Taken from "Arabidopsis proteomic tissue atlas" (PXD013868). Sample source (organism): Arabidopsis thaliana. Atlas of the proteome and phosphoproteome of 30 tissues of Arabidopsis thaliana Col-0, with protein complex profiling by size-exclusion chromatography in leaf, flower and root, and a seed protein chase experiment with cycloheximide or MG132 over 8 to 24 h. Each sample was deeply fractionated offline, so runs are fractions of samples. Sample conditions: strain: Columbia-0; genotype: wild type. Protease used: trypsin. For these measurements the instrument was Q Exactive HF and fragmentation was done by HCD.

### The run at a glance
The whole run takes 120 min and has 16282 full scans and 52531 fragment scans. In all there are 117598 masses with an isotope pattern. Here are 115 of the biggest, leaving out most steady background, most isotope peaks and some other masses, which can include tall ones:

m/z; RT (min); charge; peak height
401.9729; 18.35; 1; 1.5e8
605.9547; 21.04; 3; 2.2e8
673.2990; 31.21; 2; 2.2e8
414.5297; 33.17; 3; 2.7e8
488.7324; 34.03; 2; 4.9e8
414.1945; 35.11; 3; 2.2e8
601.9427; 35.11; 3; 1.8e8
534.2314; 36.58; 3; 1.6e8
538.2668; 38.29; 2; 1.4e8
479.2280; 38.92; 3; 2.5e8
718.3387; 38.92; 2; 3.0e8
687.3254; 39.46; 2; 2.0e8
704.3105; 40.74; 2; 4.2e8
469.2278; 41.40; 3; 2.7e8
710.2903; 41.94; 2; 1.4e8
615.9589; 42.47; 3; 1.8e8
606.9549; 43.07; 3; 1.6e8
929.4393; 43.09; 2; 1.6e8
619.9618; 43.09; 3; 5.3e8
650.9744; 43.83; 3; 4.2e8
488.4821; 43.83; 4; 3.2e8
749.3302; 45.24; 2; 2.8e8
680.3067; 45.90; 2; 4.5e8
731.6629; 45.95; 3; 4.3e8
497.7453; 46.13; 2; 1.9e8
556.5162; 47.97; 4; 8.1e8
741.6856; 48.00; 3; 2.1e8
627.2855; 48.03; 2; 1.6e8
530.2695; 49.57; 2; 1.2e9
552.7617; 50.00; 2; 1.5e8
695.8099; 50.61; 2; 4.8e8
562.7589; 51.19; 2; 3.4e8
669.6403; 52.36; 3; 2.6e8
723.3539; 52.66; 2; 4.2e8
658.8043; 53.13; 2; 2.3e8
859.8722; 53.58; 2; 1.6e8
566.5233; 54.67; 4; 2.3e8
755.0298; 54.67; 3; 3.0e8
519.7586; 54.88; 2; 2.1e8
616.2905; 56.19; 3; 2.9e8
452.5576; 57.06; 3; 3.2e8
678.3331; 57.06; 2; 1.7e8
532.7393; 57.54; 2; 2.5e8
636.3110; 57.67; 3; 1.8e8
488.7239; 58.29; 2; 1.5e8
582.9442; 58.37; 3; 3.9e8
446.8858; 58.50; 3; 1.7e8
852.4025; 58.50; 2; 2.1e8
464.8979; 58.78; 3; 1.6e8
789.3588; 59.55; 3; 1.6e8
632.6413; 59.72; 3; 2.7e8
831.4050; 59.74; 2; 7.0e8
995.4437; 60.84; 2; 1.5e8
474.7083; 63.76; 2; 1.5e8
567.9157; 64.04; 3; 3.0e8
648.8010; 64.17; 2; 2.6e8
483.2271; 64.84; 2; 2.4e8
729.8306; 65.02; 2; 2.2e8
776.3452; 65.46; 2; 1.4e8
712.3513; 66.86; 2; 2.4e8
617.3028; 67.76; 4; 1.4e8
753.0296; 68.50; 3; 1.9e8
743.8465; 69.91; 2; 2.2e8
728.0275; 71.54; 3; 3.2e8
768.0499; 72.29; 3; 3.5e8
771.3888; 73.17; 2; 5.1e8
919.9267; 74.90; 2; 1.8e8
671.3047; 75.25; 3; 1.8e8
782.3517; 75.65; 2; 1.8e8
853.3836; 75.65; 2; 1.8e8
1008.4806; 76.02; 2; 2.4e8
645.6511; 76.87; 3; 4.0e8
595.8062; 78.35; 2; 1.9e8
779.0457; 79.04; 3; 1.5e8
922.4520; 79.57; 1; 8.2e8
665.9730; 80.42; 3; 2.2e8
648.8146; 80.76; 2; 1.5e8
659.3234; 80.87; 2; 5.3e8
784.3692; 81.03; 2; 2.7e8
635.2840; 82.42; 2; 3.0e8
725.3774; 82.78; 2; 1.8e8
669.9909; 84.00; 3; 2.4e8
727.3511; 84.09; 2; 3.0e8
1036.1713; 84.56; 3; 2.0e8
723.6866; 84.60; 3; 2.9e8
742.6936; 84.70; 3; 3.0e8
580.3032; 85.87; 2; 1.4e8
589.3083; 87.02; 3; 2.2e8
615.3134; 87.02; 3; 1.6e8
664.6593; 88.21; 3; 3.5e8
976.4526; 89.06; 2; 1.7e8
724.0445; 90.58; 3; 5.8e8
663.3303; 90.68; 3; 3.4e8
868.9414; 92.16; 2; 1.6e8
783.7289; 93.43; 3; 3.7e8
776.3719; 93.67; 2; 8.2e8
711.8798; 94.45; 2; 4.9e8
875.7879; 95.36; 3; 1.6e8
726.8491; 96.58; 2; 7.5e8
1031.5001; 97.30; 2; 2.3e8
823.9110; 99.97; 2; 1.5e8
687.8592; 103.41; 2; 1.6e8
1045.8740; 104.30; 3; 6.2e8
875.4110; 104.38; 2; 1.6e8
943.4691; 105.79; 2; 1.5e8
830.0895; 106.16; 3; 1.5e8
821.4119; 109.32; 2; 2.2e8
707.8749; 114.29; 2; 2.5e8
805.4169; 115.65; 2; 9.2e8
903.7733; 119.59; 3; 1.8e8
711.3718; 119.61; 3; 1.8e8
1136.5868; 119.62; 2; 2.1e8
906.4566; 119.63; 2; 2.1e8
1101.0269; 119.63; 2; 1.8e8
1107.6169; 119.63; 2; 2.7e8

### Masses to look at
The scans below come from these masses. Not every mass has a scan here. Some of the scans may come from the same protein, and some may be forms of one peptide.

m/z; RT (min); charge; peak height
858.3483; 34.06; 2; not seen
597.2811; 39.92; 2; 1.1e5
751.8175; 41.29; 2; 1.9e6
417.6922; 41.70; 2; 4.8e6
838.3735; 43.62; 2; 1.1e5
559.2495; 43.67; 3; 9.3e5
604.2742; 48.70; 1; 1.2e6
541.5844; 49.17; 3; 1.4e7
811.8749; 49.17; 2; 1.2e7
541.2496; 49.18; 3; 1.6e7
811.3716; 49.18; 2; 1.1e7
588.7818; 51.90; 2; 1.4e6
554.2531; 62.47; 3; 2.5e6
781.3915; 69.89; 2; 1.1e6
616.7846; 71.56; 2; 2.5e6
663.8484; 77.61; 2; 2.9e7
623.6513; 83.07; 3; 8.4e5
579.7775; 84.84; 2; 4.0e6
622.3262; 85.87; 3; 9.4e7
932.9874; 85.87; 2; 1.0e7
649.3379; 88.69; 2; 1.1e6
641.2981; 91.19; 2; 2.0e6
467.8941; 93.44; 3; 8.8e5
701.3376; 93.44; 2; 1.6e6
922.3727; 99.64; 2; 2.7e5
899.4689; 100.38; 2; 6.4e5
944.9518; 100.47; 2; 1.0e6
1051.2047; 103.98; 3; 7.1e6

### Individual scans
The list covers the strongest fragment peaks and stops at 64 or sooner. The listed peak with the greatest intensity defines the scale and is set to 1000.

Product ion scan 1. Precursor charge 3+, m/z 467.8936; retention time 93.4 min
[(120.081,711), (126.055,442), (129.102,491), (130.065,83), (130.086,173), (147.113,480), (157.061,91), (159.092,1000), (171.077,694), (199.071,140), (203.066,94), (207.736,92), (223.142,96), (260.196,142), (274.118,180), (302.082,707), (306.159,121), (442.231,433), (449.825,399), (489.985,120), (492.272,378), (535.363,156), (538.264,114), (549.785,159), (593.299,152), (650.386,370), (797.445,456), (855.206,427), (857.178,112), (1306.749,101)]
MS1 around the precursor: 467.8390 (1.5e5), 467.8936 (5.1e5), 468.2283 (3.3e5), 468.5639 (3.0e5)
Peak identities: 120.08: imm(F); 129.10: y1-H2O; 130.09: y1-NH3; 147.11: y1; 159.09: imm(W); 199.07: b2-H2O; 203.07: internal SD; 260.20: y2; 492.27: y7^2+; 535.36: y4; 538.26: internal FDKF; 549.79: y8^2+; 593.30: y9^2+; 650.39: y5; 797.45: y6
Potential peptides: {"ESSDWFDKFLK": 0.99}
Source protein: Alpha/beta-Hydrolases superfamily protein (At5g25770, A8MQE3)

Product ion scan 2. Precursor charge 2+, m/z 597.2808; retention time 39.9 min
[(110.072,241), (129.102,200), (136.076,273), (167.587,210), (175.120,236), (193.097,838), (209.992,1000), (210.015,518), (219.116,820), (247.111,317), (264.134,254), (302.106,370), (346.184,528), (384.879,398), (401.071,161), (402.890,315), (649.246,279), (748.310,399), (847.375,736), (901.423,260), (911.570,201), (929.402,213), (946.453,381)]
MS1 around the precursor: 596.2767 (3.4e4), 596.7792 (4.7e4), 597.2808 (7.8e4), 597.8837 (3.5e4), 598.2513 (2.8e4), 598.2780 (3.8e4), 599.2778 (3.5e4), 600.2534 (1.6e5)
Peak identities: 175.12: y1; 219.12: a2; 247.11: b2; 346.18: b3; 649.25: y5; 748.31: y6; 847.38: y7; 946.45: y8
Potential peptides: {"M[Oxidation]VVVVDDEDR picked at isotope +1": 0.99}
Source protein: Monofunctional riboflavin biosynthesis protein RIBA 2, chloroplastic (RIBA2, Q6NLQ7)

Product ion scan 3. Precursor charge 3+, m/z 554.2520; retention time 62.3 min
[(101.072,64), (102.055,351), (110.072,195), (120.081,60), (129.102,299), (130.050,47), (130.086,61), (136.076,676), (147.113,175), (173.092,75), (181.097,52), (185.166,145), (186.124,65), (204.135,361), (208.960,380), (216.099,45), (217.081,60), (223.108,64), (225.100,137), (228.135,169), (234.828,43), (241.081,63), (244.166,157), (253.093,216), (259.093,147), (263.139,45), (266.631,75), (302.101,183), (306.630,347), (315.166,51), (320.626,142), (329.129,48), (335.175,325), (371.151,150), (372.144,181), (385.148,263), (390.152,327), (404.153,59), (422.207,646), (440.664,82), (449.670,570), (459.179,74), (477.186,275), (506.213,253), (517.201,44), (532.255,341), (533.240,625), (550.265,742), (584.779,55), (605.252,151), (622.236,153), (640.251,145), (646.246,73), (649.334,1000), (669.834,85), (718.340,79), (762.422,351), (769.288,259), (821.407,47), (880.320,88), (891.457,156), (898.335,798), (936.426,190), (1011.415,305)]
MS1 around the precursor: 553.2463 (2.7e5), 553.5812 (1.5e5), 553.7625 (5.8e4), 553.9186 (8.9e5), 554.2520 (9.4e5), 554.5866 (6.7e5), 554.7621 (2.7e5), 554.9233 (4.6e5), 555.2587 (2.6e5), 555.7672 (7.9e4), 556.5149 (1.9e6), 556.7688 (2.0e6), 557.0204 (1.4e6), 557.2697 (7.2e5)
Peak identities: 101.07: imm(Q); 102.06: imm(E); 110.07: imm(H); 129.10: y1-H2O; 130.09: y1-NH3; 136.08: imm(Y); 147.11: y1; 186.12: y2-H2O; 204.14: y2; 216.10: internal QS; 225.10: a2; 228.14: internal VQ; 241.08: internal EE-H2O; 253.09: b2; 259.09: internal EE; 266.63: y5-H2O^2+; 315.17: internal VQS; 320.63: b5^2+; 335.18: y3; 372.14: b3-H2O; 385.15: b6^2+; 390.15: b3; 422.21: y4; 440.66: b7-H2O^2+; 449.67: b7^2+; 459.18: b4-H2O; 477.19: b4; 506.21: b8^2+; 517.20: internal HSYE; 532.26: y5-H2O; 533.24: y5-NH3; 550.27: y5; 622.24: b5-H2O; 640.25: b5; 649.33: y6; 762.42: y7; 769.29: b6; 880.32: b7-H2O; 891.46: y8; 898.34: b7; 1011.42: b8
Potential peptides: {"DHHSYEELVQSMGK picked at isotope +1": 0.99}
Source protein: Protein EDS1 (EDS1, Q9SU72)

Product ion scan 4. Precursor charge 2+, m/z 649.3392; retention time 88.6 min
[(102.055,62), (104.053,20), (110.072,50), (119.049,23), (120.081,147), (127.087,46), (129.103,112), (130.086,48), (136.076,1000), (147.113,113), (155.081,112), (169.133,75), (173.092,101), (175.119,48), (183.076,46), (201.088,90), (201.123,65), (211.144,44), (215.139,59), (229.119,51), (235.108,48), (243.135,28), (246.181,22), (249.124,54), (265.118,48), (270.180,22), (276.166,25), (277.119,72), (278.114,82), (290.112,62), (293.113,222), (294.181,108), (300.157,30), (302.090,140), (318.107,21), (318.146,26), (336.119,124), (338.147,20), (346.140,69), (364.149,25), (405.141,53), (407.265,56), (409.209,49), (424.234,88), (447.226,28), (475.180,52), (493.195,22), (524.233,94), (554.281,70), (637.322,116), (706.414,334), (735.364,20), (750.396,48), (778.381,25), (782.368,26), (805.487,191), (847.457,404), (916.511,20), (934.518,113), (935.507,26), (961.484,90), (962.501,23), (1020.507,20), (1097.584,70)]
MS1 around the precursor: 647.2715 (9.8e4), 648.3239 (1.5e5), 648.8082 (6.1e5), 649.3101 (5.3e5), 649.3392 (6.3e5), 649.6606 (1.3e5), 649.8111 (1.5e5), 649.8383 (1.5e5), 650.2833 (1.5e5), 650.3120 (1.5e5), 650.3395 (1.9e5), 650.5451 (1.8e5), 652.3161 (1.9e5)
Peak identities: 102.06: a1; 120.08: imm(F); 129.10: y1-H2O; 130.09: y1-NH3; 136.08: imm(Y); 147.11: y1; 173.09: a2; 183.08: b2-H2O; 201.09: b2; 201.12: internal EV-CO; 215.14: internal LE-CO; 229.12: internal EV; 235.11: internal AY; 243.14: internal LE; 249.12: internal EF-CO; 265.12: internal YE-CO; 270.18: internal VGL; 277.12: internal EF; 293.11: internal YE; 300.16: internal GLE; 346.14: b3-H2O; 364.15: b3; 407.27: y3; 447.23: internal GLEF; 475.18: b4-H2O; 493.20: b4; 706.41: y6; 805.49: y7; 916.51: y8-H2O; 934.52: y8; 1097.58: y9
Potential peptides: {"EAYEVGLEFIK": 0.98}
Source protein: Putative caffeoyl-CoA O-methyltransferase At1g67980 (At1g67980, Q9C9W3)
Likely co-fragmented peptide: DGYNPLLDDFK (2+), giving 294.18: y2; 336.12: b3; 409.21: y3; 524.23: y4; 637.32: y5; 847.46: y7

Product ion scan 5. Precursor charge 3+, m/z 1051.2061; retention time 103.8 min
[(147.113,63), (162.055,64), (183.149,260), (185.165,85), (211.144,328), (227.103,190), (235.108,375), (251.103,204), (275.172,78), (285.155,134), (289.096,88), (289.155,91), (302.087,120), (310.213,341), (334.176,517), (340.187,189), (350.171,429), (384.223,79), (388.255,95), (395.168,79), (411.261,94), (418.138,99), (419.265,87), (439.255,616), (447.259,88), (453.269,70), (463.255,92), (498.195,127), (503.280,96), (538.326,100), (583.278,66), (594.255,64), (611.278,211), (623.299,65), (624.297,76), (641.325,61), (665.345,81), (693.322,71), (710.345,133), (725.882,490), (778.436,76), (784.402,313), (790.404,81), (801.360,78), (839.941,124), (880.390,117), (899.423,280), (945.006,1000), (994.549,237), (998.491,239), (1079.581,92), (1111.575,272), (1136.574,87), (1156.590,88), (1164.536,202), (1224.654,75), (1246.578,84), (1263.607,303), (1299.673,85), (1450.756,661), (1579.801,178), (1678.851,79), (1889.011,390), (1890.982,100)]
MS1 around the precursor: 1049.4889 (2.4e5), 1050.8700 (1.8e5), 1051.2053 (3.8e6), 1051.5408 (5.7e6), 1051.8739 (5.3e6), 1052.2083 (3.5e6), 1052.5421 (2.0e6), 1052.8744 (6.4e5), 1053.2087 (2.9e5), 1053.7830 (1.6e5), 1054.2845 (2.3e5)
Peak identities: 147.11: y1; 725.88: b13^2+; 790.40: b14^2+; 839.94: b15^2+; 1450.76: b13; 1579.80: b14
Potential peptides: {"KATVQKYGNLSEMEVPVDEGHFLSMLVK picked at isotope +2": 0.25}
Source protein: Putative caffeoyl-CoA O-methyltransferase At1g67980 (At1g67980, Q9C9W3), if the peptide is right

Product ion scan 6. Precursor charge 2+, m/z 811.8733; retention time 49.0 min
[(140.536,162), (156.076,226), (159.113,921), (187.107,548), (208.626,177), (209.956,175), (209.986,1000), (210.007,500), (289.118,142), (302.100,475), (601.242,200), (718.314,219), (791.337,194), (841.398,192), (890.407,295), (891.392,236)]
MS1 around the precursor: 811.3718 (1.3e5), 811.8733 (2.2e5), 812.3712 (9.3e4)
Peak identities: 156.08: y1; 159.11: a2; 187.11: b2; 601.24: b6-H2O; 718.31: y12^2+; 791.34: y6; 890.41: y7
Potential peptides: {"SVTDSEIVDYDNKH picked at isotope +1": 0.90}
Source protein: PH domain-containing protein (At5g05710, A0A654FYT3)

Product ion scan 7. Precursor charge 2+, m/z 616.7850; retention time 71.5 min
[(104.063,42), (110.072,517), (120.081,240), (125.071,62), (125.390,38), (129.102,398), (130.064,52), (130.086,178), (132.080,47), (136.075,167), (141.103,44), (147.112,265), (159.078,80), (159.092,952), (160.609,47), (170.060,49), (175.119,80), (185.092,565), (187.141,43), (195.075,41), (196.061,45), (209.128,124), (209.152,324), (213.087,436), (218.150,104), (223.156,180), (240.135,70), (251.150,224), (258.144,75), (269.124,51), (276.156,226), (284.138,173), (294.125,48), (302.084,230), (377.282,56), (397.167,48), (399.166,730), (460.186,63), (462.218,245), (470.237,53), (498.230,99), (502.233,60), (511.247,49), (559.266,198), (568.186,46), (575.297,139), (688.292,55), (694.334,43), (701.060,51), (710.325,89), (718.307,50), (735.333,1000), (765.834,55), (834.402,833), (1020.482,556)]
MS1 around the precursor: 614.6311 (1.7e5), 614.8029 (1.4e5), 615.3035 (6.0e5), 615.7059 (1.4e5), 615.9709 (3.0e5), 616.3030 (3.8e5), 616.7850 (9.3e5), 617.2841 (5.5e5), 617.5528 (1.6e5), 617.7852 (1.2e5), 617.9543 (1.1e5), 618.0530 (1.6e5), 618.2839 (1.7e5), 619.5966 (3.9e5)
Peak identities: 129.10: y1-H2O; 130.09: y1-NH3; 147.11: y1; 159.09: imm(W); 185.09: a2; 195.08: b2-H2O; 213.09: b2; 258.14: y2-H2O; 276.16: y2; 284.14: internal PW; 399.17: b3; 460.19: internal C[Carbamidomethyl]LGE; 462.22: y4; 470.24: a4; 498.23: b4; 502.23: y8-NH3^2+; 559.27: y9^2+; 575.30: y5; 718.31: y6-NH3; 735.33: y6; 834.40: y7; 1020.48: y8
Potential peptides: {"DPWVC[Carbamidomethyl]LGEEK": 0.99}
Source protein: BTB/POZ domain-containing protein At5g41330 (At5g41330, Q9FN67)

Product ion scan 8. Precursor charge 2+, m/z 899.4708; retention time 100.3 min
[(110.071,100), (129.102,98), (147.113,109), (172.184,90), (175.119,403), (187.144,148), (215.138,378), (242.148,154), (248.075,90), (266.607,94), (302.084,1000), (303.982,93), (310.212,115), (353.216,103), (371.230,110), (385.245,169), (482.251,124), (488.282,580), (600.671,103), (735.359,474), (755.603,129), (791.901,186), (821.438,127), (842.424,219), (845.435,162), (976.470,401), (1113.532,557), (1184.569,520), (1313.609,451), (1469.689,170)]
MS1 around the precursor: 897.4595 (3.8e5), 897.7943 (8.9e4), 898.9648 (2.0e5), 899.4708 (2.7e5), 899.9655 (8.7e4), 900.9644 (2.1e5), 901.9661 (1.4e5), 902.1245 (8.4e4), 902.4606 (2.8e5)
Peak identities: 110.07: imm(H); 175.12: y1; 187.14: a2; 215.14: b2; 310.21: b3-H2O; 371.23: internal TIGV; 385.25: b4; 488.28: y4; 735.36: y13^2+; 791.90: y14^2+; 821.44: b8; 842.42: y15^2+; 845.44: y7; 976.47: y8; 1113.53: y9; 1184.57: y10; 1313.61: y11; 1469.69: y13
Potential peptides: {"ITIGVEAHMLEDALER picked at isotope +1": 0.99}
Source protein: S-alkyl-thiohydroximate lyase SUR1 (SUR1, Q9SIV0)

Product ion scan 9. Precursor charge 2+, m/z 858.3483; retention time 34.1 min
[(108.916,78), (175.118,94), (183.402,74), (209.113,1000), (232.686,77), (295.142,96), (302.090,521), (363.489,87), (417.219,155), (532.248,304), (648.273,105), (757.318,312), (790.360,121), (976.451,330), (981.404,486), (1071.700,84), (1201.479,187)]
Peak identities: 175.12: y1; 417.22: y4; 532.25: y5; 757.32: y15^2+; 981.40: y10; 1201.48: y12
Potential peptides: {"SDPSQGYGGGYN[Deamidated]DGQGR": 0.85}
Source protein: Heterogeneous nuclear ribonucleoprotein 1 (RNP1, Q8W034)

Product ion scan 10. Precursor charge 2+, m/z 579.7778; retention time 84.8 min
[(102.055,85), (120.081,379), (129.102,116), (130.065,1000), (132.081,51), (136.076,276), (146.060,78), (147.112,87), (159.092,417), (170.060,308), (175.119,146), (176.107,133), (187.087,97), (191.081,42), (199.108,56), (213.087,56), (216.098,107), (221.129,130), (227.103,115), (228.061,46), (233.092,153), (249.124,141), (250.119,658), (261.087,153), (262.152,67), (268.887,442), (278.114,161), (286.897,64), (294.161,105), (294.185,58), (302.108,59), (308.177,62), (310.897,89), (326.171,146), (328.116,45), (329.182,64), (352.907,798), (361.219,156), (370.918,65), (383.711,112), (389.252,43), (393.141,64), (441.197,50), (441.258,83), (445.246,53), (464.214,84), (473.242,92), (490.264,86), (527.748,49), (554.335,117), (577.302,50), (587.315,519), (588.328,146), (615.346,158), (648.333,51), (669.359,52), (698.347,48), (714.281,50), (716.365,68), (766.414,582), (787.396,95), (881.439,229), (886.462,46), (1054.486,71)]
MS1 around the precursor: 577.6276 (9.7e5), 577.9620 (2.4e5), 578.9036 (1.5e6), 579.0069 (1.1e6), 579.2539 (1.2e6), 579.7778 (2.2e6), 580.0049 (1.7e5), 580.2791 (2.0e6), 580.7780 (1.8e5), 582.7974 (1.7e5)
Peak identities: 120.08: imm(F); 129.10: y1-H2O; 136.08: imm(Y); 147.11: y1; 250.12: a2; 261.09: b2-NH3; 278.11: b2; 294.19: y2; 326.17: internal PDL; 328.12: internal DPD; 383.71: y6^2+; 393.14: b3; 441.20: internal DPDL; 473.24: internal PDLF; 554.34: y4; 669.36: y5; 766.41: y6; 881.44: y7
Potential peptides: {"NYDPDLFFK": 0.99}
Source protein: Serine/threonine-protein kinase MPS1 (MPS1, Q84VX4)

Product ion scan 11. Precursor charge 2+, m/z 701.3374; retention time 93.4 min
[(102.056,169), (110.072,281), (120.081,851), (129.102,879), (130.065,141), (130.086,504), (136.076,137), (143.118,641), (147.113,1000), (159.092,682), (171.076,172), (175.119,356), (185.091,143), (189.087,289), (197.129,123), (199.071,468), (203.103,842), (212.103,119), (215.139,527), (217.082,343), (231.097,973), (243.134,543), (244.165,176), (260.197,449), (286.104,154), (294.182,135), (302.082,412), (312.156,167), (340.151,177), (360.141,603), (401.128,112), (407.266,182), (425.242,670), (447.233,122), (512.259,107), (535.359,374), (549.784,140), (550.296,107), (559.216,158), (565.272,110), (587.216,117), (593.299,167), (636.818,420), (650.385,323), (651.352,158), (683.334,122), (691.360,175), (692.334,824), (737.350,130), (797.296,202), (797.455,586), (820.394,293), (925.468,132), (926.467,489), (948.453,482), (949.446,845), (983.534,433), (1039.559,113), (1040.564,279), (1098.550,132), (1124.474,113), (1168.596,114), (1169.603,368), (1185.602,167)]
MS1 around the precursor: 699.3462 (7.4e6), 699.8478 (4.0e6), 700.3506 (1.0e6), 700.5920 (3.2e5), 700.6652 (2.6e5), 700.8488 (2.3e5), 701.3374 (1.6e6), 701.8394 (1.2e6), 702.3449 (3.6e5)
The same neutral mass as scan 1, in a different charge state and at about the same time. The peaks in common include that scan's y1, y2, y4, y5, y6, y8^2+ and y9^2+.
Peak identities: 102.06: a1; 120.08: imm(F); 129.10: y1-H2O; 130.09: y1-NH3; 147.11: y1; 159.09: imm(W); 189.09: a2; 199.07: b2-H2O; 217.08: b2; 260.20: y2; 286.10: b3-H2O; 401.13: b4-H2O; 407.27: y3; 535.36: y4; 549.78: y8^2+; 587.22: b5-H2O; 593.30: y9^2+; 636.82: y10^2+; 650.39: y5; 692.33: prec-H2O^2+; 797.46: y6; 983.53: y7; 1098.55: y8; 1124.47: b9-H2O; 1185.60: y9
Potential peptides: {"ESSDWFDKFLK": 0.99}
Source protein: Alpha/beta-Hydrolases superfamily protein (At5g25770, A8MQE3)

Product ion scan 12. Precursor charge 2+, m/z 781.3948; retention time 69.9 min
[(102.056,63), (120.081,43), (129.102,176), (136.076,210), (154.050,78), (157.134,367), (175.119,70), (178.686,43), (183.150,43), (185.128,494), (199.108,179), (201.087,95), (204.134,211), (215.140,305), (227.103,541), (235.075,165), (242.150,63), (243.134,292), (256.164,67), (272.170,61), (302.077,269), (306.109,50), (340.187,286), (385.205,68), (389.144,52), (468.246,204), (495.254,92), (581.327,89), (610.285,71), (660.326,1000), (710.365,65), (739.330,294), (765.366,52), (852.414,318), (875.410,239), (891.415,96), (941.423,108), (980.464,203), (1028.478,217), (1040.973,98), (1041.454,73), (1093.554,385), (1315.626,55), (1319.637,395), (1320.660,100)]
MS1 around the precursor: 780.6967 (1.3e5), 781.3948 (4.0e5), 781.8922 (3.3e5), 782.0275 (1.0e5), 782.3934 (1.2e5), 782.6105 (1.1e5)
Peak identities: 102.06: imm(E); 129.10: y1-H2O; 136.08: imm(Y); 199.11: internal EP-CO; 204.13: y2; 215.14: a2; 227.10: internal EP; 242.15: internal LQ; 243.13: b2; 340.19: b3; 468.25: internal PELQ; 495.25: y4; 581.33: internal PELQI; 610.29: y5; 660.33: y11^2+; 710.37: b6; 739.33: y6; 852.41: y7; 980.46: y8; 1093.55: y9; 1319.64: y11
Potential peptides: {"IEPELQIEDYQGK": 0.99}
Source protein: Pentatricopeptide repeat-containing protein At4g31070, mitochondrial (PCMP-E7, O65543)

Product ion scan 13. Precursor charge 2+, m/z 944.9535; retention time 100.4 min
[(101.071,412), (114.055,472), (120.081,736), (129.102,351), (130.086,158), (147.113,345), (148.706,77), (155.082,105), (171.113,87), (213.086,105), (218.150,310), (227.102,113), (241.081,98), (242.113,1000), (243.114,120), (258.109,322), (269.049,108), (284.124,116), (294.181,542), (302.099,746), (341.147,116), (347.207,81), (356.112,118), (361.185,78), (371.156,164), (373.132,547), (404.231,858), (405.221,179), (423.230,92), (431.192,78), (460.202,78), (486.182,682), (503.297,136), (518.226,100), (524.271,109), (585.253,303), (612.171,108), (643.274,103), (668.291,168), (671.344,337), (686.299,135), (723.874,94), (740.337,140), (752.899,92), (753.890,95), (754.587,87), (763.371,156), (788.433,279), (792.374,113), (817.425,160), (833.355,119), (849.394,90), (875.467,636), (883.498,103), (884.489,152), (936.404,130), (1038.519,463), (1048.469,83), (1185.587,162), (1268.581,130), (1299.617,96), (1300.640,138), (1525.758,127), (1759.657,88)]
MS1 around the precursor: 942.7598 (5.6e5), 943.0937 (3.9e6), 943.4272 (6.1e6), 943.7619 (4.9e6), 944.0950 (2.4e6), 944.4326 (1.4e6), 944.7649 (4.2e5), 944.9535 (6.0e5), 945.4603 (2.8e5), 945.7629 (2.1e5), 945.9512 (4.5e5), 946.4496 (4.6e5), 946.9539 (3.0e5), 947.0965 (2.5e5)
Peak identities: 120.08: imm(F); 129.10: y1-H2O; 130.09: y1-NH3; 147.11: y1; 218.15: y2; 284.12: internal GPE; 341.15: internal PEN; 404.23: y3; 431.19: internal FGPE; 503.30: y4; 763.37: y13^2+; 788.43: y7; 833.36: b8-NH3; 875.47: y8; 1038.52: y9; 1185.59: y10; 1299.62: y11; 1525.76: y13
Potential peptides: {"GTFGPENFYSGDLVWAK picked at isotope +1": 0.99}
Source protein: Histone-lysine N-methyltransferase ATX4 (ATX4, Q9SUE7)

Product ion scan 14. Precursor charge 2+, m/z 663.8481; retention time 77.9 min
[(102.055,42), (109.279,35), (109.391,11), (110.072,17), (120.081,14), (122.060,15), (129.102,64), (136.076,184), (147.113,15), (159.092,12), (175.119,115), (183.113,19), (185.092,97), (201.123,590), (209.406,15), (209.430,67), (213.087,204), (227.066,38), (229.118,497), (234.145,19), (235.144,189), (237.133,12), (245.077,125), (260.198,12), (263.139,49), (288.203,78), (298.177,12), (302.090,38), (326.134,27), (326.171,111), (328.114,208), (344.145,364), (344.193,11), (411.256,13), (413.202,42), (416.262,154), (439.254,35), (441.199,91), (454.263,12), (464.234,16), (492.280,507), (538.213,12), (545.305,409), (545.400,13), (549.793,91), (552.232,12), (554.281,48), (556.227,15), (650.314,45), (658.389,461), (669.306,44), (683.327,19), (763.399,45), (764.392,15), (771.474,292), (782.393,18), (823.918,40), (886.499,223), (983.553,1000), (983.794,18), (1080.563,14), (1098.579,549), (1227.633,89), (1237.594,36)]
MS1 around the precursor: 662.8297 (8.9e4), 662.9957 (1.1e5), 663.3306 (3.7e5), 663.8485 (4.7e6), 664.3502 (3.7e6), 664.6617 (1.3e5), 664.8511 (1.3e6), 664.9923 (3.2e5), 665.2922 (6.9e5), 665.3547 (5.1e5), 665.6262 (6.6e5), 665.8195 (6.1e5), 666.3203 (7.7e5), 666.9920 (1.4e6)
Peak identities: 102.06: imm(E); 175.12: y1; 185.09: internal DP-CO; 201.12: a2; 213.09: internal DP; 227.07: internal ED-H2O; 229.12: b2; 245.08: internal ED; 288.20: y2; 326.13: b3-H2O; 326.17: internal PDL; 328.11: internal DPD; 344.15: b3; 413.20: a4; 416.26: y3; 439.25: internal PDLL; 441.20: b4; 492.28: y8^2+; 538.21: b5-H2O; 545.31: y4; 549.79: y9^2+; 556.23: b5; 658.39: y5; 669.31: b6; 771.47: y6; 782.39: b7; 886.50: y7; 983.55: y8; 1080.56: y9-H2O; 1098.58: y9; 1227.63: y10
Potential peptides: {"VEDPDLLEQIR": 0.99}
Source protein: ACT domain-containing protein ACR12 (ACR12, Q9LZ23)

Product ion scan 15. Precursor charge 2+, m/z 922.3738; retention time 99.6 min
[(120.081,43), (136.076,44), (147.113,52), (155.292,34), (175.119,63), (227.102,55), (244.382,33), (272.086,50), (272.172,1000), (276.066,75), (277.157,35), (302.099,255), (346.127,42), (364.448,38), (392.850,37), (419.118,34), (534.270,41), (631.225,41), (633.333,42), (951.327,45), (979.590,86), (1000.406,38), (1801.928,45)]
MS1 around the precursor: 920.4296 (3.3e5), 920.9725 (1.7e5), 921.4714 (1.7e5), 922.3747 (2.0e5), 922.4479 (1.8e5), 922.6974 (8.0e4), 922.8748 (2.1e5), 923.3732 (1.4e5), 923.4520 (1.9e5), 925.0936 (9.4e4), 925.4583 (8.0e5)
Peak identities: 120.08: imm(F); 175.12: y1; 272.17: y2; 276.07: b2; 534.27: y4; 633.33: y5; 951.33: b8
Potential peptides: {"DC[Carbamidomethyl]SNSSNWMEVFDPR": 0.90}
Source protein: F-box/kelch-repeat protein At4g39550 (At4g39550, Q9SVA3)

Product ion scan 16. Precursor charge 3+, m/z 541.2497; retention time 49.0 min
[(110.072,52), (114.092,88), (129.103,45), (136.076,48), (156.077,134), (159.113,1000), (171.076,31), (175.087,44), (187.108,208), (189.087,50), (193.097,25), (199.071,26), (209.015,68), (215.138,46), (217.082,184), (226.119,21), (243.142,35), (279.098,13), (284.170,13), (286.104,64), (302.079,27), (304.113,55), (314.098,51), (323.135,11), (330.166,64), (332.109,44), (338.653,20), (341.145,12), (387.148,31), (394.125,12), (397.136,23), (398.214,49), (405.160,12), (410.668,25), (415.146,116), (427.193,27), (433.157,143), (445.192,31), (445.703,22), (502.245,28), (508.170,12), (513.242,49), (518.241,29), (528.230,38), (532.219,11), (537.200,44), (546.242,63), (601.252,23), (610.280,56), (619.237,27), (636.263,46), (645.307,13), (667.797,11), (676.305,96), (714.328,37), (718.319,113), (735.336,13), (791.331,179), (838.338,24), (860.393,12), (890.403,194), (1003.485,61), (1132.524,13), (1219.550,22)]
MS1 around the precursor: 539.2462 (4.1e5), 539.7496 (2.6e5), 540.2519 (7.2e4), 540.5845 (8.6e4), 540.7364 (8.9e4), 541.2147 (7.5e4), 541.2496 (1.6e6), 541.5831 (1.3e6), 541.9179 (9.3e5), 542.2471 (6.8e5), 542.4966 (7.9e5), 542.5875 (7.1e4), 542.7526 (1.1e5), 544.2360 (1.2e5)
Peak identities: 110.07: imm(H); 136.08: imm(Y); 156.08: y1; 159.11: a2; 187.11: b2; 189.09: internal TD-CO; 199.07: internal TD-H2O; 217.08: internal TD; 279.10: internal DY; 284.17: y2; 286.10: internal TDS-H2O; 304.11: internal TDS; 314.10: internal DSE-H2O; 330.17: internal SEI; 332.11: internal DSE; 338.65: y5^2+; 394.13: internal DYD; 398.21: y3; 433.16: internal TDSE; 445.19: internal DSEI; 445.70: y7^2+; 502.25: y8^2+; 508.17: internal DYDN; 513.24: y4; 601.25: b6-H2O; 610.28: y10^2+; 667.80: y11^2+; 676.31: y5; 714.33: b7-H2O; 718.32: y12^2+; 791.33: y6; 890.40: y7; 1003.49: y8; 1132.52: y9; 1219.55: y10
Potential peptides: {"SVTDSEIVDYDNKH": 0.99}
Source protein: PH domain-containing protein (At5g05710, A0A654FYT3)

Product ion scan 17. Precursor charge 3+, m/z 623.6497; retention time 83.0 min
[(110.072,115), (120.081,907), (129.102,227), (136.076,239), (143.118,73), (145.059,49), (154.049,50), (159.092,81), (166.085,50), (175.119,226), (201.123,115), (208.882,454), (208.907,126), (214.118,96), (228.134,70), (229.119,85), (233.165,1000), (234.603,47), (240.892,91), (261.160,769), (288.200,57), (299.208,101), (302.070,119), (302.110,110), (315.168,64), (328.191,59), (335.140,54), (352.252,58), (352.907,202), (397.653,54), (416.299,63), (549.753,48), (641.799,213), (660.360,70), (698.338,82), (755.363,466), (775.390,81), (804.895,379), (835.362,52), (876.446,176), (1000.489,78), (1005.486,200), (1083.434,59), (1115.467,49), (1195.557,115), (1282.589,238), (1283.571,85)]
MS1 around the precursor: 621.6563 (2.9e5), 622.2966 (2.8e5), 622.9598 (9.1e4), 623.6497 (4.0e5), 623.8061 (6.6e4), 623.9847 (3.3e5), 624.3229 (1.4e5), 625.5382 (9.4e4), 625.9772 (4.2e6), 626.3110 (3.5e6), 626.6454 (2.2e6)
Peak identities: 120.08: imm(F); 159.09: imm(W); 175.12: y1; 201.12: internal IS; 214.12: internal VGG; 228.13: internal GGI; 233.17: a2; 261.16: b2; 288.20: y2; 315.17: internal GGIS; 416.30: y3; 641.80: y10^2+; 660.36: y5; 698.34: y11^2+; 755.36: y13^2+; 775.39: y6; 804.90: y14^2+; 876.45: y7; 1005.49: y8; 1195.56: y9; 1282.59: y10
Potential peptides: {"LFVGGISW[Trp->Kynurenin]ETDEDKLR": 0.90}
Source protein: Heterogeneous nuclear ribonucleoprotein 1 (RNP1, Q8W034)

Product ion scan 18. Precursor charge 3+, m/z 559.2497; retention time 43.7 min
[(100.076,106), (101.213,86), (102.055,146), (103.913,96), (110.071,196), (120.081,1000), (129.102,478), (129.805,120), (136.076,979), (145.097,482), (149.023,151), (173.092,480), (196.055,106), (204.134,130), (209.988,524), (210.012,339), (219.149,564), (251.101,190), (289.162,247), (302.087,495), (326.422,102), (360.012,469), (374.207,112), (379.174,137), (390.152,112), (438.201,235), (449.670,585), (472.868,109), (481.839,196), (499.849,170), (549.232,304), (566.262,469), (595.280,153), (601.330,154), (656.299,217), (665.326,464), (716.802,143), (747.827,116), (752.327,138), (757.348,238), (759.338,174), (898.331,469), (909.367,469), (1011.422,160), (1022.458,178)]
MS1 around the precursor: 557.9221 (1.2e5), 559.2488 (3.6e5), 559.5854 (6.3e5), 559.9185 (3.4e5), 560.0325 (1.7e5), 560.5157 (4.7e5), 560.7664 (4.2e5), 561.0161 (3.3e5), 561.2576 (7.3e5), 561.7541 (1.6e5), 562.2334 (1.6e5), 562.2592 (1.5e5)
Peak identities: 102.06: imm(E); 110.07: imm(H); 129.10: y1-H2O; 136.08: imm(Y); 204.13: y2; 390.15: b3; 438.20: y4; 449.67: b7^2+; 549.23: y5-NH3; 566.26: y5; 601.33: y6-CH4SO; 665.33: y6; 898.33: b7; 1011.42: b8
Potential peptides: {"DHHSYEELVQSM[Oxidation]GK": 0.90}
Source protein: Protein EDS1 (EDS1, Q9SU72)

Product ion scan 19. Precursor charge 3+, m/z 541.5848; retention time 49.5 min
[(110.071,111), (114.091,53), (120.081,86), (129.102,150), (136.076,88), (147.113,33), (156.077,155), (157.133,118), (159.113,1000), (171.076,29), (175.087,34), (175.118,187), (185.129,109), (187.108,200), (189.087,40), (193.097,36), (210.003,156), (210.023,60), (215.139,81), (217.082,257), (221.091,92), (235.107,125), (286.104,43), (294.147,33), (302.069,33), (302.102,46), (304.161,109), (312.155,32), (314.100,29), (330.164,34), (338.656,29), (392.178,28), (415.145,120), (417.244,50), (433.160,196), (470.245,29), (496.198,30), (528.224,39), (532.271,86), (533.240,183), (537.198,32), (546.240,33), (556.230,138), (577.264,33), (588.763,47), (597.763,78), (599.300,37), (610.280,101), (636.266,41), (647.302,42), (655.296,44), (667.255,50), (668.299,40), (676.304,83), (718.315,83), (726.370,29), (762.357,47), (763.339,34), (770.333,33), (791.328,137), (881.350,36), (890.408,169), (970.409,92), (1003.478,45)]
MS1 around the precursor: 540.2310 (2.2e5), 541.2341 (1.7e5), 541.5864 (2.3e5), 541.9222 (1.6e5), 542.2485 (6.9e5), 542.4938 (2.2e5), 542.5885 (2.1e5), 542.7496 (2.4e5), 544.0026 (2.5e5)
Peak identities: 110.07: imm(H); 136.08: imm(Y); 156.08: y1; 159.11: a2; 187.11: b2; 312.16: internal SEI-H2O; 330.16: internal SEI; 338.66: y5^2+; 610.28: y10^2+; 676.30: y5; 718.32: y12^2+; 791.33: y6; 890.41: y7; 1003.48: y8
Potential peptides: {"SVTDSEIVDYDNKH picked at isotope +1": 0.99}
Source protein: PH domain-containing protein (At5g05710, A0A654FYT3)

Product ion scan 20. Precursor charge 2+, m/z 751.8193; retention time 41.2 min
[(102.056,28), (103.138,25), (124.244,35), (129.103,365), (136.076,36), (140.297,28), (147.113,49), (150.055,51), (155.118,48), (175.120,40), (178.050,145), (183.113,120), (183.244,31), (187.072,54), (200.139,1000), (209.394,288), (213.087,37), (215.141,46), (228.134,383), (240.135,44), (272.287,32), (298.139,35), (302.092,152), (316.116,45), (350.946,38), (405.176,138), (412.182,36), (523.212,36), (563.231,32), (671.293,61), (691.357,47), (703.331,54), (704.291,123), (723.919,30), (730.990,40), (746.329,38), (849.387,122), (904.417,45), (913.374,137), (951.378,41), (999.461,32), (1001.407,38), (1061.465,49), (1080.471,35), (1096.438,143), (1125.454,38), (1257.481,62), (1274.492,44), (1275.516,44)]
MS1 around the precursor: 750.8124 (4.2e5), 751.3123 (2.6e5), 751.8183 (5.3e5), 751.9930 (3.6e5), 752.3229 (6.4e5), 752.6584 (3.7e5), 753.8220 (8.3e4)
Peak identities: no assignments
Potential peptides: unassigned

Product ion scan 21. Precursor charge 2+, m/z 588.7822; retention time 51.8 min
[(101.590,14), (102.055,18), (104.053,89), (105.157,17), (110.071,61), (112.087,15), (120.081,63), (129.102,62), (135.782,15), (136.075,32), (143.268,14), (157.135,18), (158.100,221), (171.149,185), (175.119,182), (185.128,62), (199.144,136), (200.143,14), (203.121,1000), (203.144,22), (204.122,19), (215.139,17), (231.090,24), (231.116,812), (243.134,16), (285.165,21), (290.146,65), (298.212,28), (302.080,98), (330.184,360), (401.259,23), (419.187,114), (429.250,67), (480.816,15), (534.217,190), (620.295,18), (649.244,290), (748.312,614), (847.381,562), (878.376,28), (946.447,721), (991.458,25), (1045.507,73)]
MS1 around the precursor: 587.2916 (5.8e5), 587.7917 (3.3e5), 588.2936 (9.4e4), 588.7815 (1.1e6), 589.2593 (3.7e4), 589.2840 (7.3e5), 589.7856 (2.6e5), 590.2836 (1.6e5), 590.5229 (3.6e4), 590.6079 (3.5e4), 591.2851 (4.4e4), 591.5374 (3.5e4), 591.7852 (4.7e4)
Peak identities: 102.06: imm(E); 104.05: imm(M); 112.09: imm(R-NH3); 171.15: internal VV-CO; 175.12: y1; 199.14: internal VV; 203.12: a2; 204.12: a2 isotope; 231.12: b2; 290.15: y2; 298.21: internal VVV; 330.18: b3; 401.26: a4; 419.19: y3; 429.25: b4; 534.22: y4; 649.24: y5; 748.31: y6; 847.38: y7; 946.45: y8; 1045.51: y9
Potential peptides: {"MVVVVDDEDR": 0.99}
Source protein: Monofunctional riboflavin biosynthesis protein RIBA 2, chloroplastic (RIBA2, Q6NLQ7)

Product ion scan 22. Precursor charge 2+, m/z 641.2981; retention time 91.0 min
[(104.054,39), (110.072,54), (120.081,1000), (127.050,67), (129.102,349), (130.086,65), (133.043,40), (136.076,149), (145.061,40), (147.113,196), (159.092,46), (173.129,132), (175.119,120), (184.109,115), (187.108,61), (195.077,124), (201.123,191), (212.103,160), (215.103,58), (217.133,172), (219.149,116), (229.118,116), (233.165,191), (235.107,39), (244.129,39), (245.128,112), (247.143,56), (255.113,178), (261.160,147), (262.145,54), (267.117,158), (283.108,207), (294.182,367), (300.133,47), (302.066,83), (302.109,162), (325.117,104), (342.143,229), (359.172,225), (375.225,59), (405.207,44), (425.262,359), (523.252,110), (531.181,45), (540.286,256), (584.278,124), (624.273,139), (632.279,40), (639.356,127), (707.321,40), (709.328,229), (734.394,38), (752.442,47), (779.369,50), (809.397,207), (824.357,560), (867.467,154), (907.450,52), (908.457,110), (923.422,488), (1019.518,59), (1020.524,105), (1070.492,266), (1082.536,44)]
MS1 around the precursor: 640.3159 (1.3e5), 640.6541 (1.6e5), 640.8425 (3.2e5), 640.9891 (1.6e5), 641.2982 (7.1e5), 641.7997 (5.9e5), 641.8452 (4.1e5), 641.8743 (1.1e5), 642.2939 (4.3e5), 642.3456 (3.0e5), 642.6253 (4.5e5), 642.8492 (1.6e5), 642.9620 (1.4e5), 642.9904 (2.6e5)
Peak identities: 120.08: imm(F); 129.10: y1-H2O; 130.09: y1-NH3; 147.11: y1; 159.09: imm(W); 184.11: a2; 187.11: internal VD-CO; 195.08: b2-NH3; 212.10: b2; 215.10: internal VD; 217.13: internal PF-CO; 219.15: internal FV-CO; 245.13: internal PF; 247.14: internal FV; 294.18: y2; 342.14: b3-NH3; 359.17: b3; 523.25: y4; 531.18: internal DWND; 584.28: y9^2+; 709.33: y5; 824.36: y6; 923.42: y7; 1070.49: y8
Potential peptides: {"NPFVDWNDFK": 0.99}
Source protein: hypothetical protein (AT9943_LOCUS19703, A0A7G2F9D2)

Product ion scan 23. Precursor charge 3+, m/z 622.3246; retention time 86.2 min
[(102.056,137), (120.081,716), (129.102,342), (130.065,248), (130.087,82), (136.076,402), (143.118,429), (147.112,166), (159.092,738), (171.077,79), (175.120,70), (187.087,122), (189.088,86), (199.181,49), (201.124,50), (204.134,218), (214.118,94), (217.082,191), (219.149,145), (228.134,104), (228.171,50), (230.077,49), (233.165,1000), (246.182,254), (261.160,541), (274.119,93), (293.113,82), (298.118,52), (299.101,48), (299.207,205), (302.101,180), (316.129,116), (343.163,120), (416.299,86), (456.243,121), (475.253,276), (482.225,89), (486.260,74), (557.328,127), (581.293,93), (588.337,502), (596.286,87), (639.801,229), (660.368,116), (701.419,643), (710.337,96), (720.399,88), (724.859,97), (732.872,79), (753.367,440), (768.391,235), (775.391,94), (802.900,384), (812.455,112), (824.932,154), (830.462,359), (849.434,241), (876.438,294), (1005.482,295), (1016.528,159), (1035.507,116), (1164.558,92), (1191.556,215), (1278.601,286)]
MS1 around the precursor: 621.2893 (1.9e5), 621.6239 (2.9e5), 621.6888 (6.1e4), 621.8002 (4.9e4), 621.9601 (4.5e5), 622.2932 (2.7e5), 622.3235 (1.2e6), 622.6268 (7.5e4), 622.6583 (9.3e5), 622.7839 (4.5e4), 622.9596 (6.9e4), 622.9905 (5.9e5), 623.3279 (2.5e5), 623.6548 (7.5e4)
Compared with scan 17, this peptide measures about 3.98 Da lighter. The peaks in common include that scan's b2, y1, y3, y5, y6, y7 and y8. Shifted by that mass, divided by the ion's charge: that scan's y9 to 1191.56, y10 to 1278.60, y10^2+ to 639.80, y13^2+ to 753.37, y14^2+ to 802.90.
Peak identities: 102.06: imm(E); 120.08: imm(F); 159.09: imm(W); 175.12: y1; 189.09: internal TD-CO; 201.12: internal IS; 214.12: internal VGG; 217.08: internal TD; 228.13: internal GGI; 233.17: a2; 261.16: b2; 274.12: internal SW; 298.12: internal WE-H2O; 316.13: internal WE; 416.30: y3; 486.26: internal EDKL; 596.29: y9^2+; 639.80: y10^2+; 660.37: y5; 724.86: y12^2+; 753.37: y13^2+; 775.39: y6; 802.90: y14^2+; 876.44: y7; 1005.48: y8; 1191.56: y9; 1278.60: y10
Potential peptides: {"LFVGGISWETDEDKLR": 0.90}
Source protein: Heterogeneous nuclear ribonucleoprotein 1 (RNP1, Q8W034)
Likely co-fragmented peptide: VKETVYEWELLNDVK (3+), giving 147.11: y1; 228.17: b2; 246.18: y2; 475.25: y4; 557.33: b5; 588.34: y5; 701.42: y6; 830.46: y7; 849.43: b7; 1164.56: b9

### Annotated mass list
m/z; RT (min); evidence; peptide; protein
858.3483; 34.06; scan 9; SDPSQGYGGGYN[Deamidated]DGQGR; RNP1
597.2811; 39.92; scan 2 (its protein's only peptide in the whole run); M[Oxidation]VVVVDDEDR picked at isotope +1; RIBA2 (rests on one peptide)
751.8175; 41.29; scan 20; unassigned; -
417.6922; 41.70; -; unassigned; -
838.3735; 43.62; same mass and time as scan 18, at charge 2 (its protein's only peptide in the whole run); DHHSYEELVQSM[Oxidation]GK; EDS1 (rests on one peptide)
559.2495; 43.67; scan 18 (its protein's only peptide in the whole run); DHHSYEELVQSM[Oxidation]GK; EDS1 (rests on one peptide)
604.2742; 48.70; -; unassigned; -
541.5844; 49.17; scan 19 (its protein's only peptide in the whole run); SVTDSEIVDYDNKH picked at isotope +1; PH domain-containing protein (A0A654FYT3) (rests on one peptide)
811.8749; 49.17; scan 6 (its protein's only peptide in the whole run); SVTDSEIVDYDNKH picked at isotope +1; PH domain-containing protein (A0A654FYT3) (rests on one peptide)
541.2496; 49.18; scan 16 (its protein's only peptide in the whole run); SVTDSEIVDYDNKH; PH domain-containing protein (A0A654FYT3) (rests on one peptide)
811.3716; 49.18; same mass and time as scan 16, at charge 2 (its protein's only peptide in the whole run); SVTDSEIVDYDNKH; PH domain-containing protein (A0A654FYT3) (rests on one peptide)
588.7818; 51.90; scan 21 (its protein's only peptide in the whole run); MVVVVDDEDR; RIBA2 (rests on one peptide)
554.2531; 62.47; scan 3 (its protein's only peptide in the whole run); DHHSYEELVQSMGK picked at isotope +1; EDS1 (rests on one peptide)
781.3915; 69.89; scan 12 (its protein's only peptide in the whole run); IEPELQIEDYQGK; PCMP-E7 (rests on one peptide)
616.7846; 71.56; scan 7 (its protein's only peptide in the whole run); DPWVC[Carbamidomethyl]LGEEK; At5g41330 (rests on one peptide)
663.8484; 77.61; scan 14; VEDPDLLEQIR; ACR12
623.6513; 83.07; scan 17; LFVGGISW[Trp->Kynurenin]ETDEDKLR; RNP1
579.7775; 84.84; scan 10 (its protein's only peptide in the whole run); NYDPDLFFK; MPS1 (rests on one peptide)
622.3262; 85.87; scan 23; LFVGGISWETDEDKLR; RNP1
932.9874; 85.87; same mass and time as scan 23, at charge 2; LFVGGISWETDEDKLR; RNP1
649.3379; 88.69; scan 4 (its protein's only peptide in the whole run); EAYEVGLEFIK; At1g67980 (rests on one peptide)
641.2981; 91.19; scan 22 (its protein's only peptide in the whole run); NPFVDWNDFK; hypothetical protein (A0A7G2F9D2) (rests on one peptide)
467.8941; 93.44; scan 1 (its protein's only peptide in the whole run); ESSDWFDKFLK; Alpha/beta-Hydrolases superfamily protein (A8MQE3) (rests on one peptide)
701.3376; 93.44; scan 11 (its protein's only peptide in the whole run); ESSDWFDKFLK; Alpha/beta-Hydrolases superfamily protein (A8MQE3) (rests on one peptide)
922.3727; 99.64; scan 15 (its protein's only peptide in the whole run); DC[Carbamidomethyl]SNSSNWMEVFDPR; At4g39550 (rests on one peptide)
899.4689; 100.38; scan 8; ITIGVEAHMLEDALER picked at isotope +1; SUR1
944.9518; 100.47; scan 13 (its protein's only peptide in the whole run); GTFGPENFYSGDLVWAK picked at isotope +1; ATX4 (rests on one peptide)
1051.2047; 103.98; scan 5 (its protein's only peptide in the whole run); KATVQKYGNLSEMEVPVDEGHFLSMLVK picked at isotope +2 (only a guess); At1g67980, if the peptide is right (rests on one peptide)

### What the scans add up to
- Scans 9, 17 and 23: 2 peptides of Heterogeneous nuclear ribonucleoprotein 1 (RNP1, Q8W034). These scans cover residues 8-23 and 392-408 of its 411 residues.